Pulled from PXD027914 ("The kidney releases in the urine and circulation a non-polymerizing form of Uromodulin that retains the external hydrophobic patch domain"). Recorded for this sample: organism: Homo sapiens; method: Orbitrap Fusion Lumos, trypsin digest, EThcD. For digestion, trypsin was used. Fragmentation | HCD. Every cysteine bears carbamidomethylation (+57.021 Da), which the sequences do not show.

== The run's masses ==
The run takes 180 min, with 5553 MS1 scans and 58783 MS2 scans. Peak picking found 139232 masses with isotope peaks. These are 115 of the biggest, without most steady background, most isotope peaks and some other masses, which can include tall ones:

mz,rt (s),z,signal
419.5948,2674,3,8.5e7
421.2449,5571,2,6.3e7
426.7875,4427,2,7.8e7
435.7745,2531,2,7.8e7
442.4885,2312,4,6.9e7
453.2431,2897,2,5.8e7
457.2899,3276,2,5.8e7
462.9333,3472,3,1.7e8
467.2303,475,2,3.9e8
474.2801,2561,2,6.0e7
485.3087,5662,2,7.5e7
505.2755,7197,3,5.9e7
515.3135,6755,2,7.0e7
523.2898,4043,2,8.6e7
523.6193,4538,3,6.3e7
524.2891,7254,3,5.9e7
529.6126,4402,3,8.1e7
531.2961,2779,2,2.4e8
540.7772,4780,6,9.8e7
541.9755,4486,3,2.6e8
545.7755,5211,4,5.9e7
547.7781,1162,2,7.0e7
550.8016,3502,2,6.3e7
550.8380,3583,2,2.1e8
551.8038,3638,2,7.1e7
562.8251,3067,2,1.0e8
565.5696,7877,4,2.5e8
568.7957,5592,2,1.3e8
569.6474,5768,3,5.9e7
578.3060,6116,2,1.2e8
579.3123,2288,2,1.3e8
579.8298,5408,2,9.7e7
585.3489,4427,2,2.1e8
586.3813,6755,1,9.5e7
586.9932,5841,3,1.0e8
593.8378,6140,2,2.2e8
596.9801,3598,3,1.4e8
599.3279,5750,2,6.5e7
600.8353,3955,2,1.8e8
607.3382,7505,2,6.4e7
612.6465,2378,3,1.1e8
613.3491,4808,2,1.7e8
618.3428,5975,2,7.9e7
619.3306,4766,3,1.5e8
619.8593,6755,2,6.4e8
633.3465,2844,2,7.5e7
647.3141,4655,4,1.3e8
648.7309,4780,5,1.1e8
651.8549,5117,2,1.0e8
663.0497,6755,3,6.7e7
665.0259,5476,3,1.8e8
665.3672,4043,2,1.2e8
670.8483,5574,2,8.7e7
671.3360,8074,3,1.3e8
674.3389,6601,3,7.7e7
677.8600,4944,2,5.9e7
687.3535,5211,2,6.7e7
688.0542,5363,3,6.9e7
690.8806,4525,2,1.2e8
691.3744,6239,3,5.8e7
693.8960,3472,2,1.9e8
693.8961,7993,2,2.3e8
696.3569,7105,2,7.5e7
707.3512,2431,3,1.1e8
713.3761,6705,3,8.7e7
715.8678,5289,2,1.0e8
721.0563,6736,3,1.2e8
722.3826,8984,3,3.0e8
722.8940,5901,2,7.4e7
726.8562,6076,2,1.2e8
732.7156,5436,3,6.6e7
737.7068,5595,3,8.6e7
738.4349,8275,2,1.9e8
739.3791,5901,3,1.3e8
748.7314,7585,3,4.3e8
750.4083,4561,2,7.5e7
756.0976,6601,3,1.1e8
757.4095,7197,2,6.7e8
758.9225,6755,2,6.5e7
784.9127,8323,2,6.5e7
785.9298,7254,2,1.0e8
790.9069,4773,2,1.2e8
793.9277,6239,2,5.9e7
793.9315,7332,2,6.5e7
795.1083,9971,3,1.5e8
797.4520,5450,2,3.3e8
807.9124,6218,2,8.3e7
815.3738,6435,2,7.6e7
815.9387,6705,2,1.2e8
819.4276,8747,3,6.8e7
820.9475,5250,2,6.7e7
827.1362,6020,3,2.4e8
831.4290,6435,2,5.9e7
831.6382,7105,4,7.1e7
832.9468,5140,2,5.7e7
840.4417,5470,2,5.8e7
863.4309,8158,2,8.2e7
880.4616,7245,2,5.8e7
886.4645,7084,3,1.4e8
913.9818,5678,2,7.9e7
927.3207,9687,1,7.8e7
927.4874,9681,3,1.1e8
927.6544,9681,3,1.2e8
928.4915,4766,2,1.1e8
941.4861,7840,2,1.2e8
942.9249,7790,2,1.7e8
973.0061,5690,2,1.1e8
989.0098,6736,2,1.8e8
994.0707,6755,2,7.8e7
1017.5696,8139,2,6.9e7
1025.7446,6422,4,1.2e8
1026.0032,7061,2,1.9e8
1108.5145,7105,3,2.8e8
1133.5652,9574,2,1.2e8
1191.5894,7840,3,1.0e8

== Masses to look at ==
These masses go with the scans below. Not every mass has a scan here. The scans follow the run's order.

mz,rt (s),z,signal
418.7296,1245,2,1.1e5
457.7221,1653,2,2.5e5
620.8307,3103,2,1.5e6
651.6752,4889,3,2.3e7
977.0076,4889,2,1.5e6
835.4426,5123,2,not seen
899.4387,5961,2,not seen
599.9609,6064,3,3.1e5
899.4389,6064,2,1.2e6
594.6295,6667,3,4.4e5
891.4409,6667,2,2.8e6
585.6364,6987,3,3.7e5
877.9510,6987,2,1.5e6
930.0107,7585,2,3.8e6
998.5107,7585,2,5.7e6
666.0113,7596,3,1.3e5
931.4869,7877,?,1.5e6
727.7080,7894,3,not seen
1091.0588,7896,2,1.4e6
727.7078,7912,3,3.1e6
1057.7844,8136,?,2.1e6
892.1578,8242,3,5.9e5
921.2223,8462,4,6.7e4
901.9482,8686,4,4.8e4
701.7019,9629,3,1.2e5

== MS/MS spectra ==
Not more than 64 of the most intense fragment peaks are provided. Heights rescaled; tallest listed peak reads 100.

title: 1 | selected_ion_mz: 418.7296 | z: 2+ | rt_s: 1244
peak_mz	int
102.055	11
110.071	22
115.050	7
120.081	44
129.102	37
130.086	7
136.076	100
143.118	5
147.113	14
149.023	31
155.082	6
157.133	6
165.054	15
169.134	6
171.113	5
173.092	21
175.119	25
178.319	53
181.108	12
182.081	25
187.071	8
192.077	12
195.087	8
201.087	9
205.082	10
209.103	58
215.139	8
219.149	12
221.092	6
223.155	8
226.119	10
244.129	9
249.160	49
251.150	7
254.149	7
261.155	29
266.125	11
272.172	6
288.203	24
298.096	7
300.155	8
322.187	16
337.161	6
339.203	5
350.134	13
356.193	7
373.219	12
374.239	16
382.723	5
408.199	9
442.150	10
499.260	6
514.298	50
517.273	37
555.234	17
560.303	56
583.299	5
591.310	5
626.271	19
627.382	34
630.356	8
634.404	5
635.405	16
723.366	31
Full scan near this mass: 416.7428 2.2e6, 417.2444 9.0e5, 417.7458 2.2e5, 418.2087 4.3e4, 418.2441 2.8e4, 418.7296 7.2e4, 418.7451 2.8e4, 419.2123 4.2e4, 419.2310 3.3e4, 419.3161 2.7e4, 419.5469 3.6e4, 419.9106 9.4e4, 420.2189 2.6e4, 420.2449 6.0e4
Leading candidate: LYGELNK (99%)
Peak annotations:
147.113  y1
261.155  y2
374.239  y3
560.303  y5
723.366  y6
129.102  y1-H2O
130.086  y1-NH3
244.129  y2-NH3
249.160  a2
300.155  internal-GEL
350.134  internal-YGE
102.055  E immonium
136.076  Y immonium

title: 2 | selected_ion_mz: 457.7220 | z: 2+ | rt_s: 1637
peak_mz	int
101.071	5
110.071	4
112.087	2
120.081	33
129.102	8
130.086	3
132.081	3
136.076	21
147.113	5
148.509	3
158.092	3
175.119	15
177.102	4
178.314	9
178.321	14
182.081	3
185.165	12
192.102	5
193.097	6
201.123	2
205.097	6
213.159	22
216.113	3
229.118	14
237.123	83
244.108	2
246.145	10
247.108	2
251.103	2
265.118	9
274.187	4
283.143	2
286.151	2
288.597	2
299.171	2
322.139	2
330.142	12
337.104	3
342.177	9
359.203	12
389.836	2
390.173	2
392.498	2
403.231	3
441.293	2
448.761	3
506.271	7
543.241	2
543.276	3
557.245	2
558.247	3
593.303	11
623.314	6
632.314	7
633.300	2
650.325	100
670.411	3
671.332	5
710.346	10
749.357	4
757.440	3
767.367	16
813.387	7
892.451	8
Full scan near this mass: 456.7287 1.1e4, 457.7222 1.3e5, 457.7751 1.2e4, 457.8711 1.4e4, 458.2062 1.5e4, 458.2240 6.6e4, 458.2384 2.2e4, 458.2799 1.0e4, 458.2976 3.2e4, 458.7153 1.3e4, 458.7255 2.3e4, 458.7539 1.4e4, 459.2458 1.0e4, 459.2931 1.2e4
Leading candidate: FGSGYEVR (99%)
Peak annotations:
175.119  y1
274.187  y2
403.231  y3
623.314  y5
710.346  y6
767.367  y7
205.097  b2
158.092  y1-NH3
749.357  y7-H2O
177.102  a2
112.087  R-NH3 immonium
120.081  F immonium
136.076  Y immonium

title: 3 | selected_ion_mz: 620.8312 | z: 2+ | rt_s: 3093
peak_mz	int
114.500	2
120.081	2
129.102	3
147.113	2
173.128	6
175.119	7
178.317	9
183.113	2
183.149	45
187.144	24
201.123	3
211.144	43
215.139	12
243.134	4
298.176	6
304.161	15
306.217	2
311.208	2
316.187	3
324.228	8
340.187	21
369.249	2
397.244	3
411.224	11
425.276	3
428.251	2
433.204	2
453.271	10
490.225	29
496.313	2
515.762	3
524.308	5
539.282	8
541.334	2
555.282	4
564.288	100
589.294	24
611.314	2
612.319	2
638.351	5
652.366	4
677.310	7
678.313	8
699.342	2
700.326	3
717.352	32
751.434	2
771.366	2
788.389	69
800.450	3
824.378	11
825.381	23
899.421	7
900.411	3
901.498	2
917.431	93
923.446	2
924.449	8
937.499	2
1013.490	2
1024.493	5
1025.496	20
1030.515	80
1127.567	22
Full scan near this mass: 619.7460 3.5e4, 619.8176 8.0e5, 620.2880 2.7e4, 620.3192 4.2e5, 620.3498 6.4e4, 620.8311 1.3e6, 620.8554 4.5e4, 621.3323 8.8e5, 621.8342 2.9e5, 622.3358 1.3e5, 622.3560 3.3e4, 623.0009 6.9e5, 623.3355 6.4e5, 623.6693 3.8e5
Leading candidate: LPLEEQLNER (99%)
Peak annotations:
175.119  y1
304.161  y2
788.389  y6
917.431  y7
1030.515  y8
515.762  y8++
1127.567  y9
564.288  y9++
211.144  b2
324.228  b3
453.271  b4
937.499  b8
771.366  y6-NH3
899.421  y7-H2O
900.411  y7-NH3
1013.490  y8-NH3
555.282  y9-H2O++
306.217  b3-H2O
183.149  a2
425.276  a4
612.319  precursor-NH3++
215.139  internal-LE-CO
243.134  internal-LE
340.187  internal-PLE

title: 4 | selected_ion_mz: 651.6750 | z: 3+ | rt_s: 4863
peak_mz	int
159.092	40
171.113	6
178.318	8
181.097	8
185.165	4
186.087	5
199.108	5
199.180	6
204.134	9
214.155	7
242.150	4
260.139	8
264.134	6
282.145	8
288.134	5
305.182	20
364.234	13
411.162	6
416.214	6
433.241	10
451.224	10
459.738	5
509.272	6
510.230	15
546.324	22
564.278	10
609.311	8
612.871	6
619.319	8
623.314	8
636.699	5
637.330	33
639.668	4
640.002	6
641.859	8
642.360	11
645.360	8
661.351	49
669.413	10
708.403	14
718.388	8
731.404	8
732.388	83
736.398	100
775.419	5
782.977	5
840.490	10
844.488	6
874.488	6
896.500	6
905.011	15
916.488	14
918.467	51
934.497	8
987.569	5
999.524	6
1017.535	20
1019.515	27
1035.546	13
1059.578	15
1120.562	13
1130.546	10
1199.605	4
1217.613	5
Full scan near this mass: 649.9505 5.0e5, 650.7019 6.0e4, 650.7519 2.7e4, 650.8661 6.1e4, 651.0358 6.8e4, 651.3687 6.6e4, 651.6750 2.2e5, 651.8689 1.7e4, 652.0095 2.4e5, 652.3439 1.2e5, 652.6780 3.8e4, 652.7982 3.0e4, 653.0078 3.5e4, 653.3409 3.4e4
Leading candidate: LLHGSEVPTTWADLQTGK (99%)
Peak annotations:
204.134  y2
305.182  y3
433.241  y4
546.324  y5
661.351  y6
732.388  y7
918.467  y8
459.738  y8++
1019.515  y9
1120.562  y10
1217.613  y11
609.311  y11++
364.234  b3
637.330  b6
736.398  b7
934.497  b9
1035.546  b10
416.214  y4-NH3
451.224  y8-NH3++
1199.605  y11-H2O
619.319  b6-H2O
718.388  b7-H2O
916.488  b9-H2O
1017.535  b10-H2O
509.272  b10-H2O++
199.180  a2
708.403  a7
171.113  internal-PT-CO
181.097  internal-PT-H2O
199.108  internal-PT
214.155  internal-LQ-CO
242.150  internal-LQ
260.139  internal-TW-CO
288.134  internal-TW
411.162  internal-HGSE
159.092  W immonium

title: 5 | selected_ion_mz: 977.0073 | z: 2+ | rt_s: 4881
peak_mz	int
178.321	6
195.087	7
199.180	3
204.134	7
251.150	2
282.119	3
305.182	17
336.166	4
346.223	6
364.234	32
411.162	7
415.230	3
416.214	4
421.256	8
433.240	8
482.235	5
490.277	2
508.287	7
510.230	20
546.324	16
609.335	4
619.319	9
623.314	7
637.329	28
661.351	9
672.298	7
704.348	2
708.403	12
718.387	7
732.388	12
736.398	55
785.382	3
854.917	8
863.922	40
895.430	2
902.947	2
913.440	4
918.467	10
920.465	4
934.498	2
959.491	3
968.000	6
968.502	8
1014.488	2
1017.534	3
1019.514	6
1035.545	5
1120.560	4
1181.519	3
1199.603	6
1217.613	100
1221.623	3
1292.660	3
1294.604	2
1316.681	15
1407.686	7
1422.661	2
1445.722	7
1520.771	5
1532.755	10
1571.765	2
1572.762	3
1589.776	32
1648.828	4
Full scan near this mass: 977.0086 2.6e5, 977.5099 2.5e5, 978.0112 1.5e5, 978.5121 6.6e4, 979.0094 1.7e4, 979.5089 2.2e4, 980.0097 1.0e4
Same neutral mass as scan 4, at another charge and at about the same time. The peaks in common include scan 4's y4, y5, y6, y7, y8, y9, y10 and y11.
Leading candidate: LLHGSEVPTTWADLQTGK (99%)
Peak annotations:
204.134  y2
305.182  y3
433.240  y4
546.324  y5
661.351  y6
732.388  y7
918.467  y8
1019.514  y9
1120.560  y10
1217.613  y11
1316.681  y12
1445.722  y13
1532.755  y14
1589.776  y15
863.922  y16++
920.465  y17++
364.234  b3
421.256  b4
508.287  b5
637.329  b6
736.398  b7
934.498  b9
1035.545  b10
1221.623  b11
1292.660  b12
1407.686  b13
704.348  b13++
1520.771  b14
1648.828  b15
415.230  y4-H2O
416.214  y4-NH3
1199.603  y11-H2O
1571.765  y15-H2O
1572.762  y15-NH3
854.917  y16-H2O++
346.223  b3-H2O
490.277  b5-H2O
619.319  b6-H2O
718.387  b7-H2O
1017.534  b10-H2O
199.180  a2
609.335  a6
708.403  a7
968.000  precursor-H2O++
968.502  precursor-NH3++
195.087  internal-HG
251.150  internal-LH
282.119  internal-HGS
411.162  internal-HGSE
672.298  internal-PTTWAD

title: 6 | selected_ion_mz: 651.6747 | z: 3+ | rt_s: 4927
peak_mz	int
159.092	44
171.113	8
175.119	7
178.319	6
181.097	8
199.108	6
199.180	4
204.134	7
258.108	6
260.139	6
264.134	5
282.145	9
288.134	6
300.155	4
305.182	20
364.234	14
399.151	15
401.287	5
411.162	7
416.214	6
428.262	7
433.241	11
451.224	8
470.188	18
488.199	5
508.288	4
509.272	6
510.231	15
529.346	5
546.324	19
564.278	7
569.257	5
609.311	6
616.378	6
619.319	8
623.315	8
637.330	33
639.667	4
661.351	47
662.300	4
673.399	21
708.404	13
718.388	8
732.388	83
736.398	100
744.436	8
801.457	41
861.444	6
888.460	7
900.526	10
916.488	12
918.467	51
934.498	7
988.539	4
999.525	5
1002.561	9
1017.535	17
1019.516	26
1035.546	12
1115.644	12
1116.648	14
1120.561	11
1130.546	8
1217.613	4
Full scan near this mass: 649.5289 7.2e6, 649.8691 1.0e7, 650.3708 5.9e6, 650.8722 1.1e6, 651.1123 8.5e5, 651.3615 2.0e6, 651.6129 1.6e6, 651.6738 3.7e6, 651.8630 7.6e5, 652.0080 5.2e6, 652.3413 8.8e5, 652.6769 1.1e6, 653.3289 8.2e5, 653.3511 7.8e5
Same precursor as scan 4. The peaks in common include scan 4's y5, y6, y7, y8, y9, y10, y11 and y11++.
Leading candidate: LLHGSEVPTTWADLQTGK (99%)
Peak annotations:
204.134  y2
305.182  y3
433.241  y4
546.324  y5
661.351  y6
732.388  y7
918.467  y8
1019.516  y9
1120.561  y10
1217.613  y11
609.311  y11++
364.234  b3
508.288  b5
637.330  b6
736.398  b7
934.498  b9
1035.546  b10
416.214  y4-NH3
451.224  y8-NH3++
619.319  b6-H2O
718.388  b7-H2O
916.488  b9-H2O
1017.535  b10-H2O
509.272  b10-H2O++
199.180  a2
708.404  a7
171.113  internal-PT-CO
181.097  internal-PT-H2O
199.108  internal-PT
260.139  internal-TW-CO
282.145  internal-PTT-H2O
288.134  internal-TW
300.155  internal-PTT
411.162  internal-HGSE
159.092  W immonium
Probable co-eluting peptide: ETADAVPVKKPTTYSIVGAGSQILR (4+, m/z 651.11): y1 175.119, y3 401.287, b5 488.199, y4 529.346, y5 616.378, y6 673.399, y7 744.436, y8 801.457, y9 900.526

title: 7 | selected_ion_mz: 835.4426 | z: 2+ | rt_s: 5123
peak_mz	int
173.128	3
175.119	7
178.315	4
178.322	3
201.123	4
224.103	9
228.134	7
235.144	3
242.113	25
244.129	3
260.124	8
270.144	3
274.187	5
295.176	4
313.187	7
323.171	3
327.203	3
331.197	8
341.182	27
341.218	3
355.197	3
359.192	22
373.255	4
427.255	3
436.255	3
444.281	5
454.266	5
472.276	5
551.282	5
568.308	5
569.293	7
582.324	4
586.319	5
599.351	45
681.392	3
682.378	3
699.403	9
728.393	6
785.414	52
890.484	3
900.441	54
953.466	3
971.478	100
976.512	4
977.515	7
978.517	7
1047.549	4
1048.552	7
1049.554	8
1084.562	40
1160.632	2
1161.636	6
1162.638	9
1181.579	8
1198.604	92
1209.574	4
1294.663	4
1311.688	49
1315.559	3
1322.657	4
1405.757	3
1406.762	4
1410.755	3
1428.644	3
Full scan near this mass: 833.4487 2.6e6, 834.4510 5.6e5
Leading candidate: ASTVINLADGEPEVVR (99%)
Peak annotations:
175.119  y1
274.187  y2
373.255  y3
599.351  y5
728.393  y6
785.414  y7
900.441  y8
971.478  y9
1084.562  y10
1198.604  y11
1311.688  y12
1410.755  y13
260.124  b3
359.192  b4
472.276  b5
586.319  b6
699.403  b7
582.324  y5-NH3
953.466  y9-H2O
1181.579  y11-NH3
1294.663  y12-NH3
242.113  b3-H2O
341.182  b4-H2O
454.266  b5-H2O
568.308  b6-H2O
569.293  b6-NH3
681.392  b7-H2O
682.378  b7-NH3
331.197  a4
444.281  a5
173.128  internal-TV-CO
201.123  internal-TV
228.134  internal-IN
327.203  internal-VIN
341.218  internal-INL

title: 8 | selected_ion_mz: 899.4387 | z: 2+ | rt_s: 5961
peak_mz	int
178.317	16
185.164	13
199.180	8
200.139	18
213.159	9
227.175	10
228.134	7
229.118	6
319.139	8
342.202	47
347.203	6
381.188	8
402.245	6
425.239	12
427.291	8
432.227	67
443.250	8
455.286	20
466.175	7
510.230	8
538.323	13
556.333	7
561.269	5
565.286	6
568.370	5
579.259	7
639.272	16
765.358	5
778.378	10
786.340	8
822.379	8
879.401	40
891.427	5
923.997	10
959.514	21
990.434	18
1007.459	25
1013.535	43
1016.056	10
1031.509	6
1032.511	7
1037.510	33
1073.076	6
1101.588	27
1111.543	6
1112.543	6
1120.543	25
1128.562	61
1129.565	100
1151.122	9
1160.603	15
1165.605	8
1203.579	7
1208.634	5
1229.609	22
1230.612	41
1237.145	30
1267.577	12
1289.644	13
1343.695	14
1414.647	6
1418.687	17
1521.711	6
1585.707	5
Leading candidate: VIGNFM[+15.9949]IQGGGFEPGMK (99%)
Peak annotations:
432.227  y4
561.269  y5
765.358  y7
822.379  y8
879.401  y9
1007.459  y10
1120.543  y11
1267.577  y12
1414.647  y13
1585.707  y15
213.159  b2
990.434  y10-NH3
1203.579  y12-CH4SO
1521.711  y15-CH4SO
185.164  a2
319.139  internal-GNF
466.175  internal-GNFM[+15.9949]

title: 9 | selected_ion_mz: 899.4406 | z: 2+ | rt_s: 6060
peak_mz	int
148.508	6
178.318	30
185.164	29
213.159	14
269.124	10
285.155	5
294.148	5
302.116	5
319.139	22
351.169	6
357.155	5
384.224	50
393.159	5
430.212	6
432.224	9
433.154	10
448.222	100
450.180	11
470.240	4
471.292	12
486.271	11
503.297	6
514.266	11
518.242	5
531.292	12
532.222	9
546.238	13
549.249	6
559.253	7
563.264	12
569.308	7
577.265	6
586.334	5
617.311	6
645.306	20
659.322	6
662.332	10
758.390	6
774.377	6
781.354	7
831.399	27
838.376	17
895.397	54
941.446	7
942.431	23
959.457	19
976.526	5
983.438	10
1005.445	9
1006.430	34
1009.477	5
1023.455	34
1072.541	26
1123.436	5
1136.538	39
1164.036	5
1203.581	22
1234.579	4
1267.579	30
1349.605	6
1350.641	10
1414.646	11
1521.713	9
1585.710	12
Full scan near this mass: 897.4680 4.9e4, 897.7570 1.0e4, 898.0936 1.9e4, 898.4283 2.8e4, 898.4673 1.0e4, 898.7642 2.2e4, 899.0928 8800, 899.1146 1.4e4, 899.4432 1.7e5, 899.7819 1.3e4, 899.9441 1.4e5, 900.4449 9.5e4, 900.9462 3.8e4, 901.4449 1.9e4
Same precursor as scan 8, but 2 min later. A modification may sit on another residue here, which would move the fragments between the two sites. Shared peaks include that scan's b2, y12, y13 and y15.
Leading candidate: VIGNFMIQGGGFEPGM[+15.9949]K (99%)
Peak annotations:
294.148  y2
351.169  y3
448.222  y4
577.265  y5
781.354  y7
838.376  y8
895.397  y9
1023.455  y10
1136.538  y11
1267.579  y12
1414.646  y13
1585.710  y15
213.159  b2
384.224  b4
531.292  b5
662.332  b6
1350.641  b13
430.212  y4-H2O
559.253  y5-H2O
774.377  y8-CH4SO
831.399  y9-CH4SO
959.457  y10-CH4SO
1005.445  y10-H2O
1006.430  y10-NH3
1072.541  y11-CH4SO
1203.581  y12-CH4SO
1521.713  y15-CH4SO
514.266  b5-NH3
645.306  b6-NH3
758.390  b7-NH3
185.164  a2
503.297  a5
285.155  internal-IGN
302.116  internal-PGM[+15.9949]
319.139  internal-GNF
393.159  internal-NFM
432.224  internal-IGNF
450.180  internal-GNFM

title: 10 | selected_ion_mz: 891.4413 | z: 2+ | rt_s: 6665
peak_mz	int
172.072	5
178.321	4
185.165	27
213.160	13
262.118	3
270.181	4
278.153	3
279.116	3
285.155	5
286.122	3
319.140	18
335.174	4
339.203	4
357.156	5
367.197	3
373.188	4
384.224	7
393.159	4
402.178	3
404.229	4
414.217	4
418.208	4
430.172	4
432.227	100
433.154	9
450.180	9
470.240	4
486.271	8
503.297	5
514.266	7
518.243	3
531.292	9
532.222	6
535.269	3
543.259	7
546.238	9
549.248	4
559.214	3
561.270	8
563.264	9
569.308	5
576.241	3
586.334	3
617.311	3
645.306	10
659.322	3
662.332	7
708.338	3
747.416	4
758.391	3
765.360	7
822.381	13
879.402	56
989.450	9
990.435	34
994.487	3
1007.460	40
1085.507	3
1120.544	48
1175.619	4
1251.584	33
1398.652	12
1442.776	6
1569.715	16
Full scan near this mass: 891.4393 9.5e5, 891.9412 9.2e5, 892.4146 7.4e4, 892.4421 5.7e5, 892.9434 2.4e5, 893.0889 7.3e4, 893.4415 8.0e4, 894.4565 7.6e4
Against scan 8, the neutral mass is about 15.99 Da lighter. Shared peaks include that scan's b2, y4, y5, y7, y8, y9, y10 and y11. Moved by the same mass: scan 8's y12 to 1251.584, y13 to 1398.652, y15 to 1569.715.
Leading candidate: VIGNFMIQGGGFEPGMK (99%)
Peak annotations:
278.153  y2
335.174  y3
432.227  y4
561.270  y5
708.338  y6
765.360  y7
822.381  y8
879.402  y9
1007.460  y10
1120.544  y11
1251.584  y12
1398.652  y13
1569.715  y15
213.160  b2
270.181  b3
384.224  b4
531.292  b5
662.332  b6
414.217  y4-H2O
543.259  y5-H2O
989.450  y10-H2O
990.435  y10-NH3
367.197  b4-NH3
514.266  b5-NH3
645.306  b6-NH3
758.391  b7-NH3
185.165  a2
503.297  a5
172.072  internal-GN
262.118  internal-NF
279.116  internal-FM
285.155  internal-IGN
286.122  internal-PGM
319.140  internal-GNF
373.188  internal-MIQ
393.159  internal-NFM
450.180  internal-GNFM

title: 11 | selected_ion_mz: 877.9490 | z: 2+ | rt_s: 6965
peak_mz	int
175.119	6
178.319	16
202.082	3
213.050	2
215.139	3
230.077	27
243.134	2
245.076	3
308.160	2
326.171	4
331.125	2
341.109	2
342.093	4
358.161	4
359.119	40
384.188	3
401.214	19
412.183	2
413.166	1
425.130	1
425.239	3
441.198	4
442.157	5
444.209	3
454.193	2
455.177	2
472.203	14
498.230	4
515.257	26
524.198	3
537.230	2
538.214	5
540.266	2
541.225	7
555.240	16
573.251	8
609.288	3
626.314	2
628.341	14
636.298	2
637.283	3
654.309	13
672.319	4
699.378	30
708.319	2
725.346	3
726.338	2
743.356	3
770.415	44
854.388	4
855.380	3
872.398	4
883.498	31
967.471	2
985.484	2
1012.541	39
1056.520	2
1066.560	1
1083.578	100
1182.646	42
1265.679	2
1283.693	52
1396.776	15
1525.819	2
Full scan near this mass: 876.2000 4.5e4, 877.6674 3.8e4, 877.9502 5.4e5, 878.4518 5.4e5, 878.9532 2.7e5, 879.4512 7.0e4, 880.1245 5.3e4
Leading candidate: NDELTVAEIAALNPER (99%)
Peak annotations:
175.119  y1
401.214  y3
515.257  y4
628.341  y5
699.378  y6
770.415  y7
883.498  y8
1012.541  y9
1083.578  y10
1182.646  y11
1283.693  y12
1396.776  y13
1525.819  y14
230.077  b2
359.119  b3
472.203  b4
573.251  b5
672.319  b6
743.356  b7
872.398  b8
985.484  b9
1056.520  b10
384.188  y3-NH3
498.230  y4-NH3
1066.560  y10-NH3
1265.679  y12-H2O
213.050  b2-NH3
341.109  b3-H2O
342.093  b3-NH3
454.193  b4-H2O
455.177  b4-NH3
555.240  b5-H2O
654.309  b6-H2O
725.346  b7-H2O
854.388  b8-H2O
967.471  b9-H2O
202.082  a2
331.125  a3
444.209  a4
215.139  internal-LT
243.134  internal-EL
245.076  internal-DE
358.161  internal-DEL

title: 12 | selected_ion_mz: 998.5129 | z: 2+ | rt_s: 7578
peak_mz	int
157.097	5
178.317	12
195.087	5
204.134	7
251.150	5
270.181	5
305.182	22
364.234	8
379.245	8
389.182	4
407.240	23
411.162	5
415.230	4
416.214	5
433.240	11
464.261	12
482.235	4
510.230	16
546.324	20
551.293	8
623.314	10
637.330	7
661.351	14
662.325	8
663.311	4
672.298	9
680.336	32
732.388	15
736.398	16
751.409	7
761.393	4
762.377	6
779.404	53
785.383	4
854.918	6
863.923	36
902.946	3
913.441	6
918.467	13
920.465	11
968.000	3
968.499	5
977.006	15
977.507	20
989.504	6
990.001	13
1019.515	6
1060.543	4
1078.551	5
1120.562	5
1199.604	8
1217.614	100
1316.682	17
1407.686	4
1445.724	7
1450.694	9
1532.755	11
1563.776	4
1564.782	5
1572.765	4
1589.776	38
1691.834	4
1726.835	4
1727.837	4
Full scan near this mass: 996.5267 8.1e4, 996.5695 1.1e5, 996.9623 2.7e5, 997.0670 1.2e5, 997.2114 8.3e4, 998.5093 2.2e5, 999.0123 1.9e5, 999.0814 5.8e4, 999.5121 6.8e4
Compared with scan 4, the neutral mass is about 43.01 Da heavier. Recurring here: scan 4's y4, y5, y6, y7, y8, y9, y10 and y11. Shifted by that mass: scan 4's b3 to 407.240, b6 to 680.336, b7 to 779.404, b9 to 977.507, b10 to 1078.551.
Leading candidate: [+43.0058]-LLHGSEVPTTWADLQTGK (90%)
Peak annotations:
204.134  y2
305.182  y3
433.240  y4
546.324  y5
661.351  y6
732.388  y7
918.467  y8
1019.515  y9
1120.562  y10
1217.614  y11
1316.682  y12
1445.724  y13
1532.755  y14
1589.776  y15
1726.835  y16
863.923  y16++
920.465  y17++
157.097  b1
270.181  b2
407.240  b3
464.261  b4
551.293  b5
680.336  b6
779.404  b7
977.507  b9
1078.551  b10
1450.694  b13
1563.776  b14
1691.834  b15
415.230  y4-H2O
416.214  y4-NH3
1199.604  y11-H2O
1572.765  y15-NH3
854.918  y16-H2O++
662.325  b6-H2O
761.393  b7-H2O
1060.543  b10-H2O
379.245  a3
751.409  a7
989.504  precursor-H2O++
990.001  precursor-NH3++
195.087  internal-HG
251.150  internal-LH
389.182  internal-TTW
411.162  internal-HGSE
672.298  internal-PTTWAD
1564.782  b14 13C
1727.837  y16 13C

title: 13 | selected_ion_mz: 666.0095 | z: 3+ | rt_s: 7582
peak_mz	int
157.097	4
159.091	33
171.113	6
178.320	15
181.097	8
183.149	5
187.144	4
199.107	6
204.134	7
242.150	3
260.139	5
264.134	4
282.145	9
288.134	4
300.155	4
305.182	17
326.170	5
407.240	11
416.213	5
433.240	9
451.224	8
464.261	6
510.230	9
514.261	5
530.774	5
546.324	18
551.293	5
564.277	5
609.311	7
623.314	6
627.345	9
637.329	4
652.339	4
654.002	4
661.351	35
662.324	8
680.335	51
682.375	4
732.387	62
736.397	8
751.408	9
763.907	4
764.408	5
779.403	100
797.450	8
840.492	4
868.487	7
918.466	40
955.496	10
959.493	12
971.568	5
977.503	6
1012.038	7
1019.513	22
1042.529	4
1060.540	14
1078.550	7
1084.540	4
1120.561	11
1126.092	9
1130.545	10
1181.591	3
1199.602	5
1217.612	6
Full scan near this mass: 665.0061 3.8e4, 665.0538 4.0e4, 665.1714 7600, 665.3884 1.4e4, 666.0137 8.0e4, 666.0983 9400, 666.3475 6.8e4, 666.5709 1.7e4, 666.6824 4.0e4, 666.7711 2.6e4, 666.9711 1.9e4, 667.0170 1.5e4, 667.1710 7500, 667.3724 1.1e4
Same neutral mass as scan 12, at another charge and at about the same time. The peaks in common include that scan's y4, y5, y6, y7, y8, y9, y10 and y11.
Leading candidate: [+43.0058]-LLHGSEVPTTWADLQTGK (85%)
Peak annotations:
204.134  y2
305.182  y3
433.240  y4
546.324  y5
661.351  y6
732.387  y7
918.466  y8
1019.513  y9
1120.561  y10
1217.612  y11
609.311  y11++
157.097  b1
407.240  b3
464.261  b4
551.293  b5
680.335  b6
779.403  b7
977.503  b9
1078.550  b10
416.213  y4-NH3
451.224  y8-NH3++
1199.602  y11-H2O
662.324  b6-H2O
959.493  b9-H2O
1060.540  b10-H2O
530.774  b10-H2O++
652.339  a6
751.408  a7
171.113  internal-PT-CO
181.097  internal-PT-H2O
199.107  internal-PT
242.150  internal-LQ
260.139  internal-TW-CO
282.145  internal-PTT-H2O
288.134  internal-TW
300.155  internal-PTT
326.170  internal-EVP
159.091  W immonium

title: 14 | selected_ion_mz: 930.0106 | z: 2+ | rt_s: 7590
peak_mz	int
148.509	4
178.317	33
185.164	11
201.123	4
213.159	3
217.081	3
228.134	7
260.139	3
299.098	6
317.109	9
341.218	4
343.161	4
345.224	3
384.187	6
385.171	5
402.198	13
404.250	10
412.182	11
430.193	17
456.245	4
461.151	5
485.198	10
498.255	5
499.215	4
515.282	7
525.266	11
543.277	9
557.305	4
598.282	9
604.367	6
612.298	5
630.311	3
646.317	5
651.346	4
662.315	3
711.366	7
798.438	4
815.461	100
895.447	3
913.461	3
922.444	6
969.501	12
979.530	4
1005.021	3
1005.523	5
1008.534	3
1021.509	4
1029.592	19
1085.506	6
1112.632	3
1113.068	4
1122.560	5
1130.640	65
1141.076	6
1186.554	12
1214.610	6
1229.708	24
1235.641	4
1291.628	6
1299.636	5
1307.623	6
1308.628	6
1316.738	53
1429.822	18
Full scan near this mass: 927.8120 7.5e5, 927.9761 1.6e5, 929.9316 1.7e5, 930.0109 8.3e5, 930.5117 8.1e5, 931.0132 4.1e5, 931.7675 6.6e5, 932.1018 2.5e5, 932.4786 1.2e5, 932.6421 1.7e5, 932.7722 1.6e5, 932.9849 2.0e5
Leading candidate: SDGGLLSVTTIPNSIGSIK (50%); alternatively SDGGLLSVTTLPNSIGSIK (50%)
These differ only by I and L, which have the same mass.
Peak annotations, assuming the first:
404.250  y4
604.367  y6
815.461  y8
1029.592  y10
1130.640  y11
1229.708  y12
1316.738  y13
1429.822  y14
317.109  b4
430.193  b5
543.277  b6
630.311  b7
798.438  y8-NH3
1112.632  y11-H2O
557.305  y11-NH3++
299.098  b4-H2O
412.182  b5-H2O
525.266  b6-H2O
612.298  b7-H2O
711.366  b8-H2O
913.461  b10-H2O
402.198  a5
515.282  a6
201.123  internal-LS
228.134  internal-GGL
341.218  internal-GGLL
343.161  internal-DGGL

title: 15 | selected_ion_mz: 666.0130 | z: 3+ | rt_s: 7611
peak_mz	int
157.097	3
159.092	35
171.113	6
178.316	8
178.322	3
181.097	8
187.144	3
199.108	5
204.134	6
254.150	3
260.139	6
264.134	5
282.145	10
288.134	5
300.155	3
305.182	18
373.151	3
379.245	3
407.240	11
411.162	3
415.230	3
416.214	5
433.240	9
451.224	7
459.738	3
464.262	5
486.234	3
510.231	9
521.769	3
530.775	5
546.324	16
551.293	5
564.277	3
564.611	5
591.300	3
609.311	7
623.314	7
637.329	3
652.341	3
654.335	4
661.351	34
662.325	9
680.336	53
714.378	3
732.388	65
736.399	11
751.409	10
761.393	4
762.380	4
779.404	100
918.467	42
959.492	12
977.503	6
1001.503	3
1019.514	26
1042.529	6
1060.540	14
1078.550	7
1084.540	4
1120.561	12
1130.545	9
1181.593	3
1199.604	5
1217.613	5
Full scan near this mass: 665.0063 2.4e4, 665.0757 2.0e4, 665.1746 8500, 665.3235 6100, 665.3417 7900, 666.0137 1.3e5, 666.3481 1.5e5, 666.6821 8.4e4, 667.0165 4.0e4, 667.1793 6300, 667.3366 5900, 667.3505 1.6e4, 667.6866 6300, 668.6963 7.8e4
The same neutral mass as scan 12, at another charge. The peaks in common include that scan's y4, y5, y6, y7, y8, y9, y10 and y11.
Leading candidate: [+43.0058]-LLHGSEVPTTWADLQTGK (85%)
Peak annotations:
204.134  y2
305.182  y3
433.240  y4
546.324  y5
661.351  y6
732.388  y7
918.467  y8
459.738  y8++
1019.514  y9
1120.561  y10
1217.613  y11
609.311  y11++
157.097  b1
407.240  b3
464.262  b4
551.293  b5
680.336  b6
779.404  b7
977.503  b9
1078.550  b10
415.230  y4-H2O
416.214  y4-NH3
714.378  y7-H2O
451.224  y8-NH3++
1001.503  y9-H2O
1199.604  y11-H2O
662.325  b6-H2O
761.393  b7-H2O
959.492  b9-H2O
1060.540  b10-H2O
530.775  b10-H2O++
379.245  a3
652.341  a6
751.409  a7
171.113  internal-PT-CO
181.097  internal-PT-H2O
199.108  internal-PT
260.139  internal-TW-CO
282.145  internal-PTT-H2O
288.134  internal-TW
300.155  internal-PTT
373.151  internal-WAD
411.162  internal-HGSE
486.234  internal-PTTW
159.092  W immonium

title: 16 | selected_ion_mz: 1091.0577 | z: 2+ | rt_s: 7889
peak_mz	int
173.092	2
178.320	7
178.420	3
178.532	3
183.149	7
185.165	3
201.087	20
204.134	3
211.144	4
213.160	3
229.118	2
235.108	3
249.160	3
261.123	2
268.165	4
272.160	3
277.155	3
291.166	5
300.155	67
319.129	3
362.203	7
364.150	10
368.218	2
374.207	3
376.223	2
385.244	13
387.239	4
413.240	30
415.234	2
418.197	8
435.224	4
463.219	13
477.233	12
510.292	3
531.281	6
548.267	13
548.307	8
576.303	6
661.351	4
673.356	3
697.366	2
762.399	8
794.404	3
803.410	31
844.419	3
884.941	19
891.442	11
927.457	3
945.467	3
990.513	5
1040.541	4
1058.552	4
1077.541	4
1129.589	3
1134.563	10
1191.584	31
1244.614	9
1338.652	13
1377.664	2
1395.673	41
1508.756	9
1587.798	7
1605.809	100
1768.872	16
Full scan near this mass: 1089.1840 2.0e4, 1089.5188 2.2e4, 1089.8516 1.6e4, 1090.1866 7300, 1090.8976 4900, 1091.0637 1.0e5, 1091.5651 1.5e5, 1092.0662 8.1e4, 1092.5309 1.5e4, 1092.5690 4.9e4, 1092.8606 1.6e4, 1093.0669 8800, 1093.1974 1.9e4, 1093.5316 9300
Leading candidate: AEVIYPIGFGGSVETLADASGK (50%); alternatively AEVIYPIGFGGSVETIADASGK (50%)
These differ only by I and L, which have the same mass.
Peak annotations, assuming the first:
204.134  y2
291.166  y3
362.203  y4
477.233  y5
548.267  y6
661.351  y7
762.399  y8
891.442  y9
1077.541  y11
1134.563  y12
1338.652  y14
1395.673  y15
1508.756  y16
1605.809  y17
803.410  y17++
1768.872  y18
884.941  y18++
201.087  b2
300.155  b3
413.240  b4
576.303  b5
673.356  b6
1377.664  y15-H2O
1587.798  y17-H2O
794.404  y17-H2O++
173.092  a2
272.160  a3
385.244  a4
548.307  a5
183.149  internal-PI-CO
185.165  internal-VI-CO
211.144  internal-PI
213.160  internal-VI
229.118  internal-EV
249.160  internal-IY-CO
261.123  internal-YP
268.165  internal-PIG
277.155  internal-IY
374.207  internal-IYP
376.223  internal-VIY
415.234  internal-PIGF

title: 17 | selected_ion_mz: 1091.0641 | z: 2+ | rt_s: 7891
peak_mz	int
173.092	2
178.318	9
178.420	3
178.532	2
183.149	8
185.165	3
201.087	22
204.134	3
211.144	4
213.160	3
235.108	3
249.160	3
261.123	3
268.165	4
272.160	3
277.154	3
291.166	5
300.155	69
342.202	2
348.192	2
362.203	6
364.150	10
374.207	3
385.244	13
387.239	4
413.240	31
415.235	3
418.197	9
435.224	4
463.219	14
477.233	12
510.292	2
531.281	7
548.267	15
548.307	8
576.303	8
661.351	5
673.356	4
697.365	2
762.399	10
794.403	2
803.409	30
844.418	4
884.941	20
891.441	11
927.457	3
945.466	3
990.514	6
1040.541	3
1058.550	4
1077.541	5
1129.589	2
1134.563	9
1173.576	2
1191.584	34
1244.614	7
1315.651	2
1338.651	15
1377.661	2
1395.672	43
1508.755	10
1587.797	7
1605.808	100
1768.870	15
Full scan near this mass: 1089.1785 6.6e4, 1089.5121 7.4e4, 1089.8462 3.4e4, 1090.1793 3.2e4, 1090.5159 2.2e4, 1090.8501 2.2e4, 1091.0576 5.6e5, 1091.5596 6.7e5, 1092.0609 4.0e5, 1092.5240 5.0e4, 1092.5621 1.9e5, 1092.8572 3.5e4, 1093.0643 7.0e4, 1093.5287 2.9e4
Leading candidate: AEVIYPIGFGGSVETLADASGK (45%); alternatively AEVIYPIGFGGSVETIADASGK (45%)
These differ only by I and L, which have the same mass.
Peak annotations, assuming the first:
204.134  y2
291.166  y3
362.203  y4
477.233  y5
548.267  y6
661.351  y7
762.399  y8
891.441  y9
1077.541  y11
1134.563  y12
1338.651  y14
1395.672  y15
1508.755  y16
1605.808  y17
803.409  y17++
1768.870  y18
884.941  y18++
201.087  b2
300.155  b3
413.240  b4
576.303  b5
673.356  b6
1377.661  y15-H2O
1587.797  y17-H2O
794.403  y17-H2O++
173.092  a2
272.160  a3
385.244  a4
548.307  a5
183.149  internal-PI-CO
185.165  internal-VI-CO
211.144  internal-PI
213.160  internal-VI
249.160  internal-IY-CO
261.123  internal-YP
268.165  internal-PIG
277.154  internal-IY
342.202  internal-EVI
374.207  internal-IYP
415.235  internal-PIGF

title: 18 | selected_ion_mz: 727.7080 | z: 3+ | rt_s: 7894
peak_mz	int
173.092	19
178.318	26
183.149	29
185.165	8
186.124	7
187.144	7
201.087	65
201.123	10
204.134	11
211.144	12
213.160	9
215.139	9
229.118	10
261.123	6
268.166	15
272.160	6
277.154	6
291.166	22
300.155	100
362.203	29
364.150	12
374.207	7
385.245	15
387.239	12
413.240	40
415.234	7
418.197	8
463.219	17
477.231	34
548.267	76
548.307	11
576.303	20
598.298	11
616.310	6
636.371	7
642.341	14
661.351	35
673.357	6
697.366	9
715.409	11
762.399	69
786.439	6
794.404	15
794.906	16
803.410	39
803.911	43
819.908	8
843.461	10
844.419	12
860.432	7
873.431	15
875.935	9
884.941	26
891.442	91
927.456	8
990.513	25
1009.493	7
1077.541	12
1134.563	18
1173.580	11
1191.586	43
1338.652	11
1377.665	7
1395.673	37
Leading candidate: AEVIYPIGFGGSVETLADASGK (50%); alternatively AEVIYPIGFGGSVETIADASGK (50%)
These differ only by I and L, which have the same mass.
Peak annotations, assuming the first:
204.134  y2
291.166  y3
362.203  y4
477.231  y5
548.267  y6
661.351  y7
762.399  y8
891.442  y9
1077.541  y11
1134.563  y12
1338.652  y14
1395.673  y15
803.410  y17++
884.941  y18++
201.087  b2
300.155  b3
413.240  b4
576.303  b5
673.357  b6
786.439  b7
843.461  b8
186.124  y2-H2O
873.431  y9-H2O
1377.665  y15-H2O
794.404  y17-H2O++
875.935  y18-H2O++
173.092  a2
272.160  a3
385.245  a4
548.307  a5
183.149  internal-PI-CO
185.165  internal-VI-CO
187.144  internal-TL-CO
201.123  internal-EV-CO
211.144  internal-PI
213.160  internal-VI
215.139  internal-TL
229.118  internal-EV
261.123  internal-YP
268.166  internal-PIG
277.154  internal-IY
374.207  internal-IYP
415.234  internal-PIGF
794.906  y17-H2O++ 13C
803.911  y17++ 13C

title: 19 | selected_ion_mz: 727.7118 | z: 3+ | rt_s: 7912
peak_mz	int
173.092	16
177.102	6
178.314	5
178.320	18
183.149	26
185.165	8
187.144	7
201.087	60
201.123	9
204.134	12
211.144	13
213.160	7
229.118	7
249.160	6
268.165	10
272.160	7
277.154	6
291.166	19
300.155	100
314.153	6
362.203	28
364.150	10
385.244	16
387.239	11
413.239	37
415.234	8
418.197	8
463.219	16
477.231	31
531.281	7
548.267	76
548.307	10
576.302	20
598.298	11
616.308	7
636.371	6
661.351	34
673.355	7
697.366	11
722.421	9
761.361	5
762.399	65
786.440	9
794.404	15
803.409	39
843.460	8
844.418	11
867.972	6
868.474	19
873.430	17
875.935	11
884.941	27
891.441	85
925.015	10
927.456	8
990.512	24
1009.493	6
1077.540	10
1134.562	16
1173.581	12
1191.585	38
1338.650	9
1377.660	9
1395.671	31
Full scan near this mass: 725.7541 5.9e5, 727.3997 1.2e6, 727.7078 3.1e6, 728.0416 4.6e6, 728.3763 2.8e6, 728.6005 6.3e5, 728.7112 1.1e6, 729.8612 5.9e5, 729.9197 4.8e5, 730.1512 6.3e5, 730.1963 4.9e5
Leading candidate: AEVIYPIGFGGSVETLADASGK (45%); alternatively AEVIYPIGFGGSVETIADASGK (45%)
These differ only by I and L, which have the same mass.
Peak annotations, assuming the first:
204.134  y2
291.166  y3
362.203  y4
477.231  y5
548.267  y6
661.351  y7
762.399  y8
891.441  y9
1077.540  y11
1134.562  y12
1338.650  y14
1395.671  y15
803.409  y17++
884.941  y18++
201.087  b2
300.155  b3
413.239  b4
576.302  b5
673.355  b6
786.440  b7
843.460  b8
873.430  y9-H2O
1377.660  y15-H2O
794.404  y17-H2O++
875.935  y18-H2O++
173.092  a2
272.160  a3
385.244  a4
548.307  a5
183.149  internal-PI-CO
185.165  internal-VI-CO
201.123  internal-EV-CO
211.144  internal-PI
213.160  internal-VI
229.118  internal-EV
249.160  internal-IY-CO
268.165  internal-PIG
277.154  internal-IY
415.234  internal-PIGF

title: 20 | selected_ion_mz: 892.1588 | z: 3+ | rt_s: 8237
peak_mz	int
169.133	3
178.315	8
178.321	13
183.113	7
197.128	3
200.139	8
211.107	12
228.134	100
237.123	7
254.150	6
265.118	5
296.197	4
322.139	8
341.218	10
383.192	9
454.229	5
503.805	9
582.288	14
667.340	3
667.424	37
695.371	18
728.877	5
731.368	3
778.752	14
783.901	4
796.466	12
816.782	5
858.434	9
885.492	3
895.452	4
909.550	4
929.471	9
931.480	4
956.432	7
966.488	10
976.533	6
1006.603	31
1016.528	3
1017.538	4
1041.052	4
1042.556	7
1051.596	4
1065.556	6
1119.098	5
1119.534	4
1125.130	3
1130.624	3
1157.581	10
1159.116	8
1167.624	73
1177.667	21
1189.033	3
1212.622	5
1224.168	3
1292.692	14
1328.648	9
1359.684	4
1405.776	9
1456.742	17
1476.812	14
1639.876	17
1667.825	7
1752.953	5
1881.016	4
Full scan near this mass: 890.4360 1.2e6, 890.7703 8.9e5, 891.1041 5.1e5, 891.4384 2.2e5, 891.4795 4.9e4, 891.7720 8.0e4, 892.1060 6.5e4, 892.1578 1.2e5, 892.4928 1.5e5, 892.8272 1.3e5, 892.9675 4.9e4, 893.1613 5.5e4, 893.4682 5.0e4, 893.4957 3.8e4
Leading candidate: LNIPGVEAQIYALDGNPIEPRPLGK (70%); alternatively INIPGVEAQIYALDGNPIEPRPLGK (25%)
These differ only by I and L, which have the same mass.
Peak annotations, assuming the first:
667.424  y6
796.466  y7
909.550  y8
1006.603  y9
503.805  y9++
1177.667  y11
1292.692  y12
1405.776  y13
1476.812  y14
1639.876  y15
1752.953  y16
1881.016  y17
976.533  y18++
1041.052  y19++
1119.098  y21++
1167.624  y22++
778.752  y22+++
1224.168  y23++
228.134  b2
341.218  b3
1159.116  y22-NH3++
211.107  b2-NH3
200.139  a2
254.150  internal-PGV
383.192  internal-PGVE
454.229  internal-NPIE
582.288  internal-PGVEAQ

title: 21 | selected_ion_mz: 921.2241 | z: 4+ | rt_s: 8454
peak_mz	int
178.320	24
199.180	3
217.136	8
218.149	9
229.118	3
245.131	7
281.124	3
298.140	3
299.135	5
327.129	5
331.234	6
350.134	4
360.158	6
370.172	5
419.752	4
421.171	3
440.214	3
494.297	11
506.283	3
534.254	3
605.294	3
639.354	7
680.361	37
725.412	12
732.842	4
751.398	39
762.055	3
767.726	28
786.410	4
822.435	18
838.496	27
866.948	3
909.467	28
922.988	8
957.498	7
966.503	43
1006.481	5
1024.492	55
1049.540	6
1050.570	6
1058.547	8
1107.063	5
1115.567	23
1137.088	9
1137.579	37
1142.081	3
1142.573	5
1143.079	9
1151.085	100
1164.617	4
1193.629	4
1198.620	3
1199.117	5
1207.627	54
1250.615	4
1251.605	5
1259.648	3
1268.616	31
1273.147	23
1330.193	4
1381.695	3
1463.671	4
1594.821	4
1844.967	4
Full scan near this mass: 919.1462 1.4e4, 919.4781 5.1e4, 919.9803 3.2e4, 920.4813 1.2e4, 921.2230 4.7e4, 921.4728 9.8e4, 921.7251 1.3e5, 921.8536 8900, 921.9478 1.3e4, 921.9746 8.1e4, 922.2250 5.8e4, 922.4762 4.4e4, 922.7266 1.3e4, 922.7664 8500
Leading candidate: GMRPLAVLPDNITTDHLSPSNAIMLDSAAGEYLAK (99%)
Peak annotations:
218.149  y2
331.234  y3
494.297  y4
680.361  y6
751.398  y7
822.435  y8
909.467  y9
1024.492  y10
1137.579  y11
1268.616  y12
1381.695  y13
725.412  b7
838.496  b8
419.752  b8++
1050.570  b10
1164.617  b11
639.354  b12++
1594.821  b15
1844.967  b17
922.988  b17++
966.503  b18++
1058.547  b20++
1115.567  b21++
1151.085  b22++
767.726  b22+++
1207.627  b23++
1273.147  b24++
1006.481  y10-H2O
1250.615  y12-H2O
957.498  b18-H2O++
1049.540  b20-H2O++
1107.063  b21-NH3++
1142.081  b22-H2O++
1142.573  b22-NH3++
1198.620  b23-H2O++
1199.117  b23-NH3++
217.136  internal-IM-CO
229.118  internal-LD
245.131  internal-IM
281.124  internal-PSN-H2O
299.135  internal-PSN
327.129  internal-PDN
350.134  internal-GEY
360.158  internal-MLD
370.172  internal-PSNA
421.171  internal-AGEY
440.214  internal-LPDN
1143.079  b22-NH3++ 13C

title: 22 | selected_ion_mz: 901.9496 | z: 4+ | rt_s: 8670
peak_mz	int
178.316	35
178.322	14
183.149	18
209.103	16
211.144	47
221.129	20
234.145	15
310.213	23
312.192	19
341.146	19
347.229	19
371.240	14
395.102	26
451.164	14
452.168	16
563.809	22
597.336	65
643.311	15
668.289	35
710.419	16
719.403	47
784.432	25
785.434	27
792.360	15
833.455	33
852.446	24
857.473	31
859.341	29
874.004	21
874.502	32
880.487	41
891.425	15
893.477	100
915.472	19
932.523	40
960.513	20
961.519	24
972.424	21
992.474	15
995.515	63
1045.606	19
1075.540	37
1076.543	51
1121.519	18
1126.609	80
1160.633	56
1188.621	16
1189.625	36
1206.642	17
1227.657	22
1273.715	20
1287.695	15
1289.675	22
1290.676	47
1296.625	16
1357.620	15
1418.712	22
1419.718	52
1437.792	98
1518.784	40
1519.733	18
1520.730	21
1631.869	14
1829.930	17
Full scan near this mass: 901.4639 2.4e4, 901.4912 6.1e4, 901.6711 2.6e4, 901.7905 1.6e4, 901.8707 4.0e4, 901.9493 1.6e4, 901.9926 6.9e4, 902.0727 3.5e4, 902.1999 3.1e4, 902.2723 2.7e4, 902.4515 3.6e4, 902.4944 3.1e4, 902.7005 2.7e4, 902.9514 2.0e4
Leading candidate: AHAADFDMITNGIKNETDTSAQIDIVNQM[+15.9949]ILAK (90%)
Peak annotations:
833.455  y7
932.523  y8
1045.606  y9
1160.633  y10
1273.715  y11
209.103  b2
859.341  b8
972.424  b9
1357.620  b13

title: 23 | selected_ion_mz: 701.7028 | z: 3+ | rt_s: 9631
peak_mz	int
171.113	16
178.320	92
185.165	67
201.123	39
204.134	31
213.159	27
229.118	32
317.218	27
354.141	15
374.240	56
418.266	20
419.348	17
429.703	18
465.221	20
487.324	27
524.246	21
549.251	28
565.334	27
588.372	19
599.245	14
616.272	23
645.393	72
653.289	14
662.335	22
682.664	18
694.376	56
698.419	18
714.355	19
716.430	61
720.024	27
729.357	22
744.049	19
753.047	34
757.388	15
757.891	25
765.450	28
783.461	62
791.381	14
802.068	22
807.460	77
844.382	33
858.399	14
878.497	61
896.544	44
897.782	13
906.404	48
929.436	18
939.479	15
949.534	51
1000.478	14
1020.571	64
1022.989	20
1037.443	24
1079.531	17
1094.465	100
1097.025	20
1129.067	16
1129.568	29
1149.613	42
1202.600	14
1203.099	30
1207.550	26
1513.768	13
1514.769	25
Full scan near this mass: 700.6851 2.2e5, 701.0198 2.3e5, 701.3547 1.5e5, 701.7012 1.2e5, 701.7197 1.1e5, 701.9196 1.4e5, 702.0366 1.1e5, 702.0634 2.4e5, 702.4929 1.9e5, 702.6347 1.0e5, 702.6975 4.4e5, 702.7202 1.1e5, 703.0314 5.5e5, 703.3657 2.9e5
Leading candidate: ELKDIIAILGMDELSEADK (90%)
Peak annotations:
549.251  y5
662.335  y6
791.381  y7
906.404  y8
1037.443  y9
1094.465  y10
1207.550  y11
783.461  b7
896.544  b8
765.450  b7-H2O
Probable co-eluting peptide: VEPFEGANIEAAALEFTGIK (3+, m/z 702.70): b2 229.118, y3 317.218, y4 418.266, y5 565.334, y6 694.376, y7 807.460, b8 844.382, y8 878.497, y9 949.534, y10 1020.571, y11 1149.613

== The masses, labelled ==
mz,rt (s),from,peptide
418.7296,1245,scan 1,LYGELNK
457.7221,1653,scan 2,FGSGYEVR
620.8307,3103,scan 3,LPLEEQLNER
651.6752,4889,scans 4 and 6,LLHGSEVPTTWADLQTGK
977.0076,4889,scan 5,LLHGSEVPTTWADLQTGK
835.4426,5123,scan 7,ASTVINLADGEPEVVR
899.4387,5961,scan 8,VIGNFM[+15.9949]IQGGGFEPGMK
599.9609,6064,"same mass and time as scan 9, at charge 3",VIGNFMIQGGGFEPGM[+15.9949]K
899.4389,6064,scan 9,VIGNFMIQGGGFEPGM[+15.9949]K
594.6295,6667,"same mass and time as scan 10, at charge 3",VIGNFMIQGGGFEPGMK
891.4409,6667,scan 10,VIGNFMIQGGGFEPGMK
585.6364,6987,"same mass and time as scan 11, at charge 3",NDELTVAEIAALNPER
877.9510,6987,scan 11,NDELTVAEIAALNPER
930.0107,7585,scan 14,SDGGLLSVTTIPNSIGSIK (I or L uncertain)
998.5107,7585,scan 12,[+43.0058]-LLHGSEVPTTWADLQTGK
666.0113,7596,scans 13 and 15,[+43.0058]-LLHGSEVPTTWADLQTGK
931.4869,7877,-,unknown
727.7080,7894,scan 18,AEVIYPIGFGGSVETLADASGK (I or L uncertain)
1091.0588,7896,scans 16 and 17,AEVIYPIGFGGSVETLADASGK (I or L uncertain)
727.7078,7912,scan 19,AEVIYPIGFGGSVETLADASGK (I or L uncertain)
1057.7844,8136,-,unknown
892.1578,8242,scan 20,LNIPGVEAQIYALDGNPIEPRPLGK (I or L uncertain)
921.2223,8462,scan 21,GMRPLAVLPDNITTDHLSPSNAIMLDSAAGEYLAK
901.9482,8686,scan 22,AHAADFDMITNGIKNETDTSAQIDIVNQM[+15.9949]ILAK
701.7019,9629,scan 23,ELKDIIAILGMDELSEADK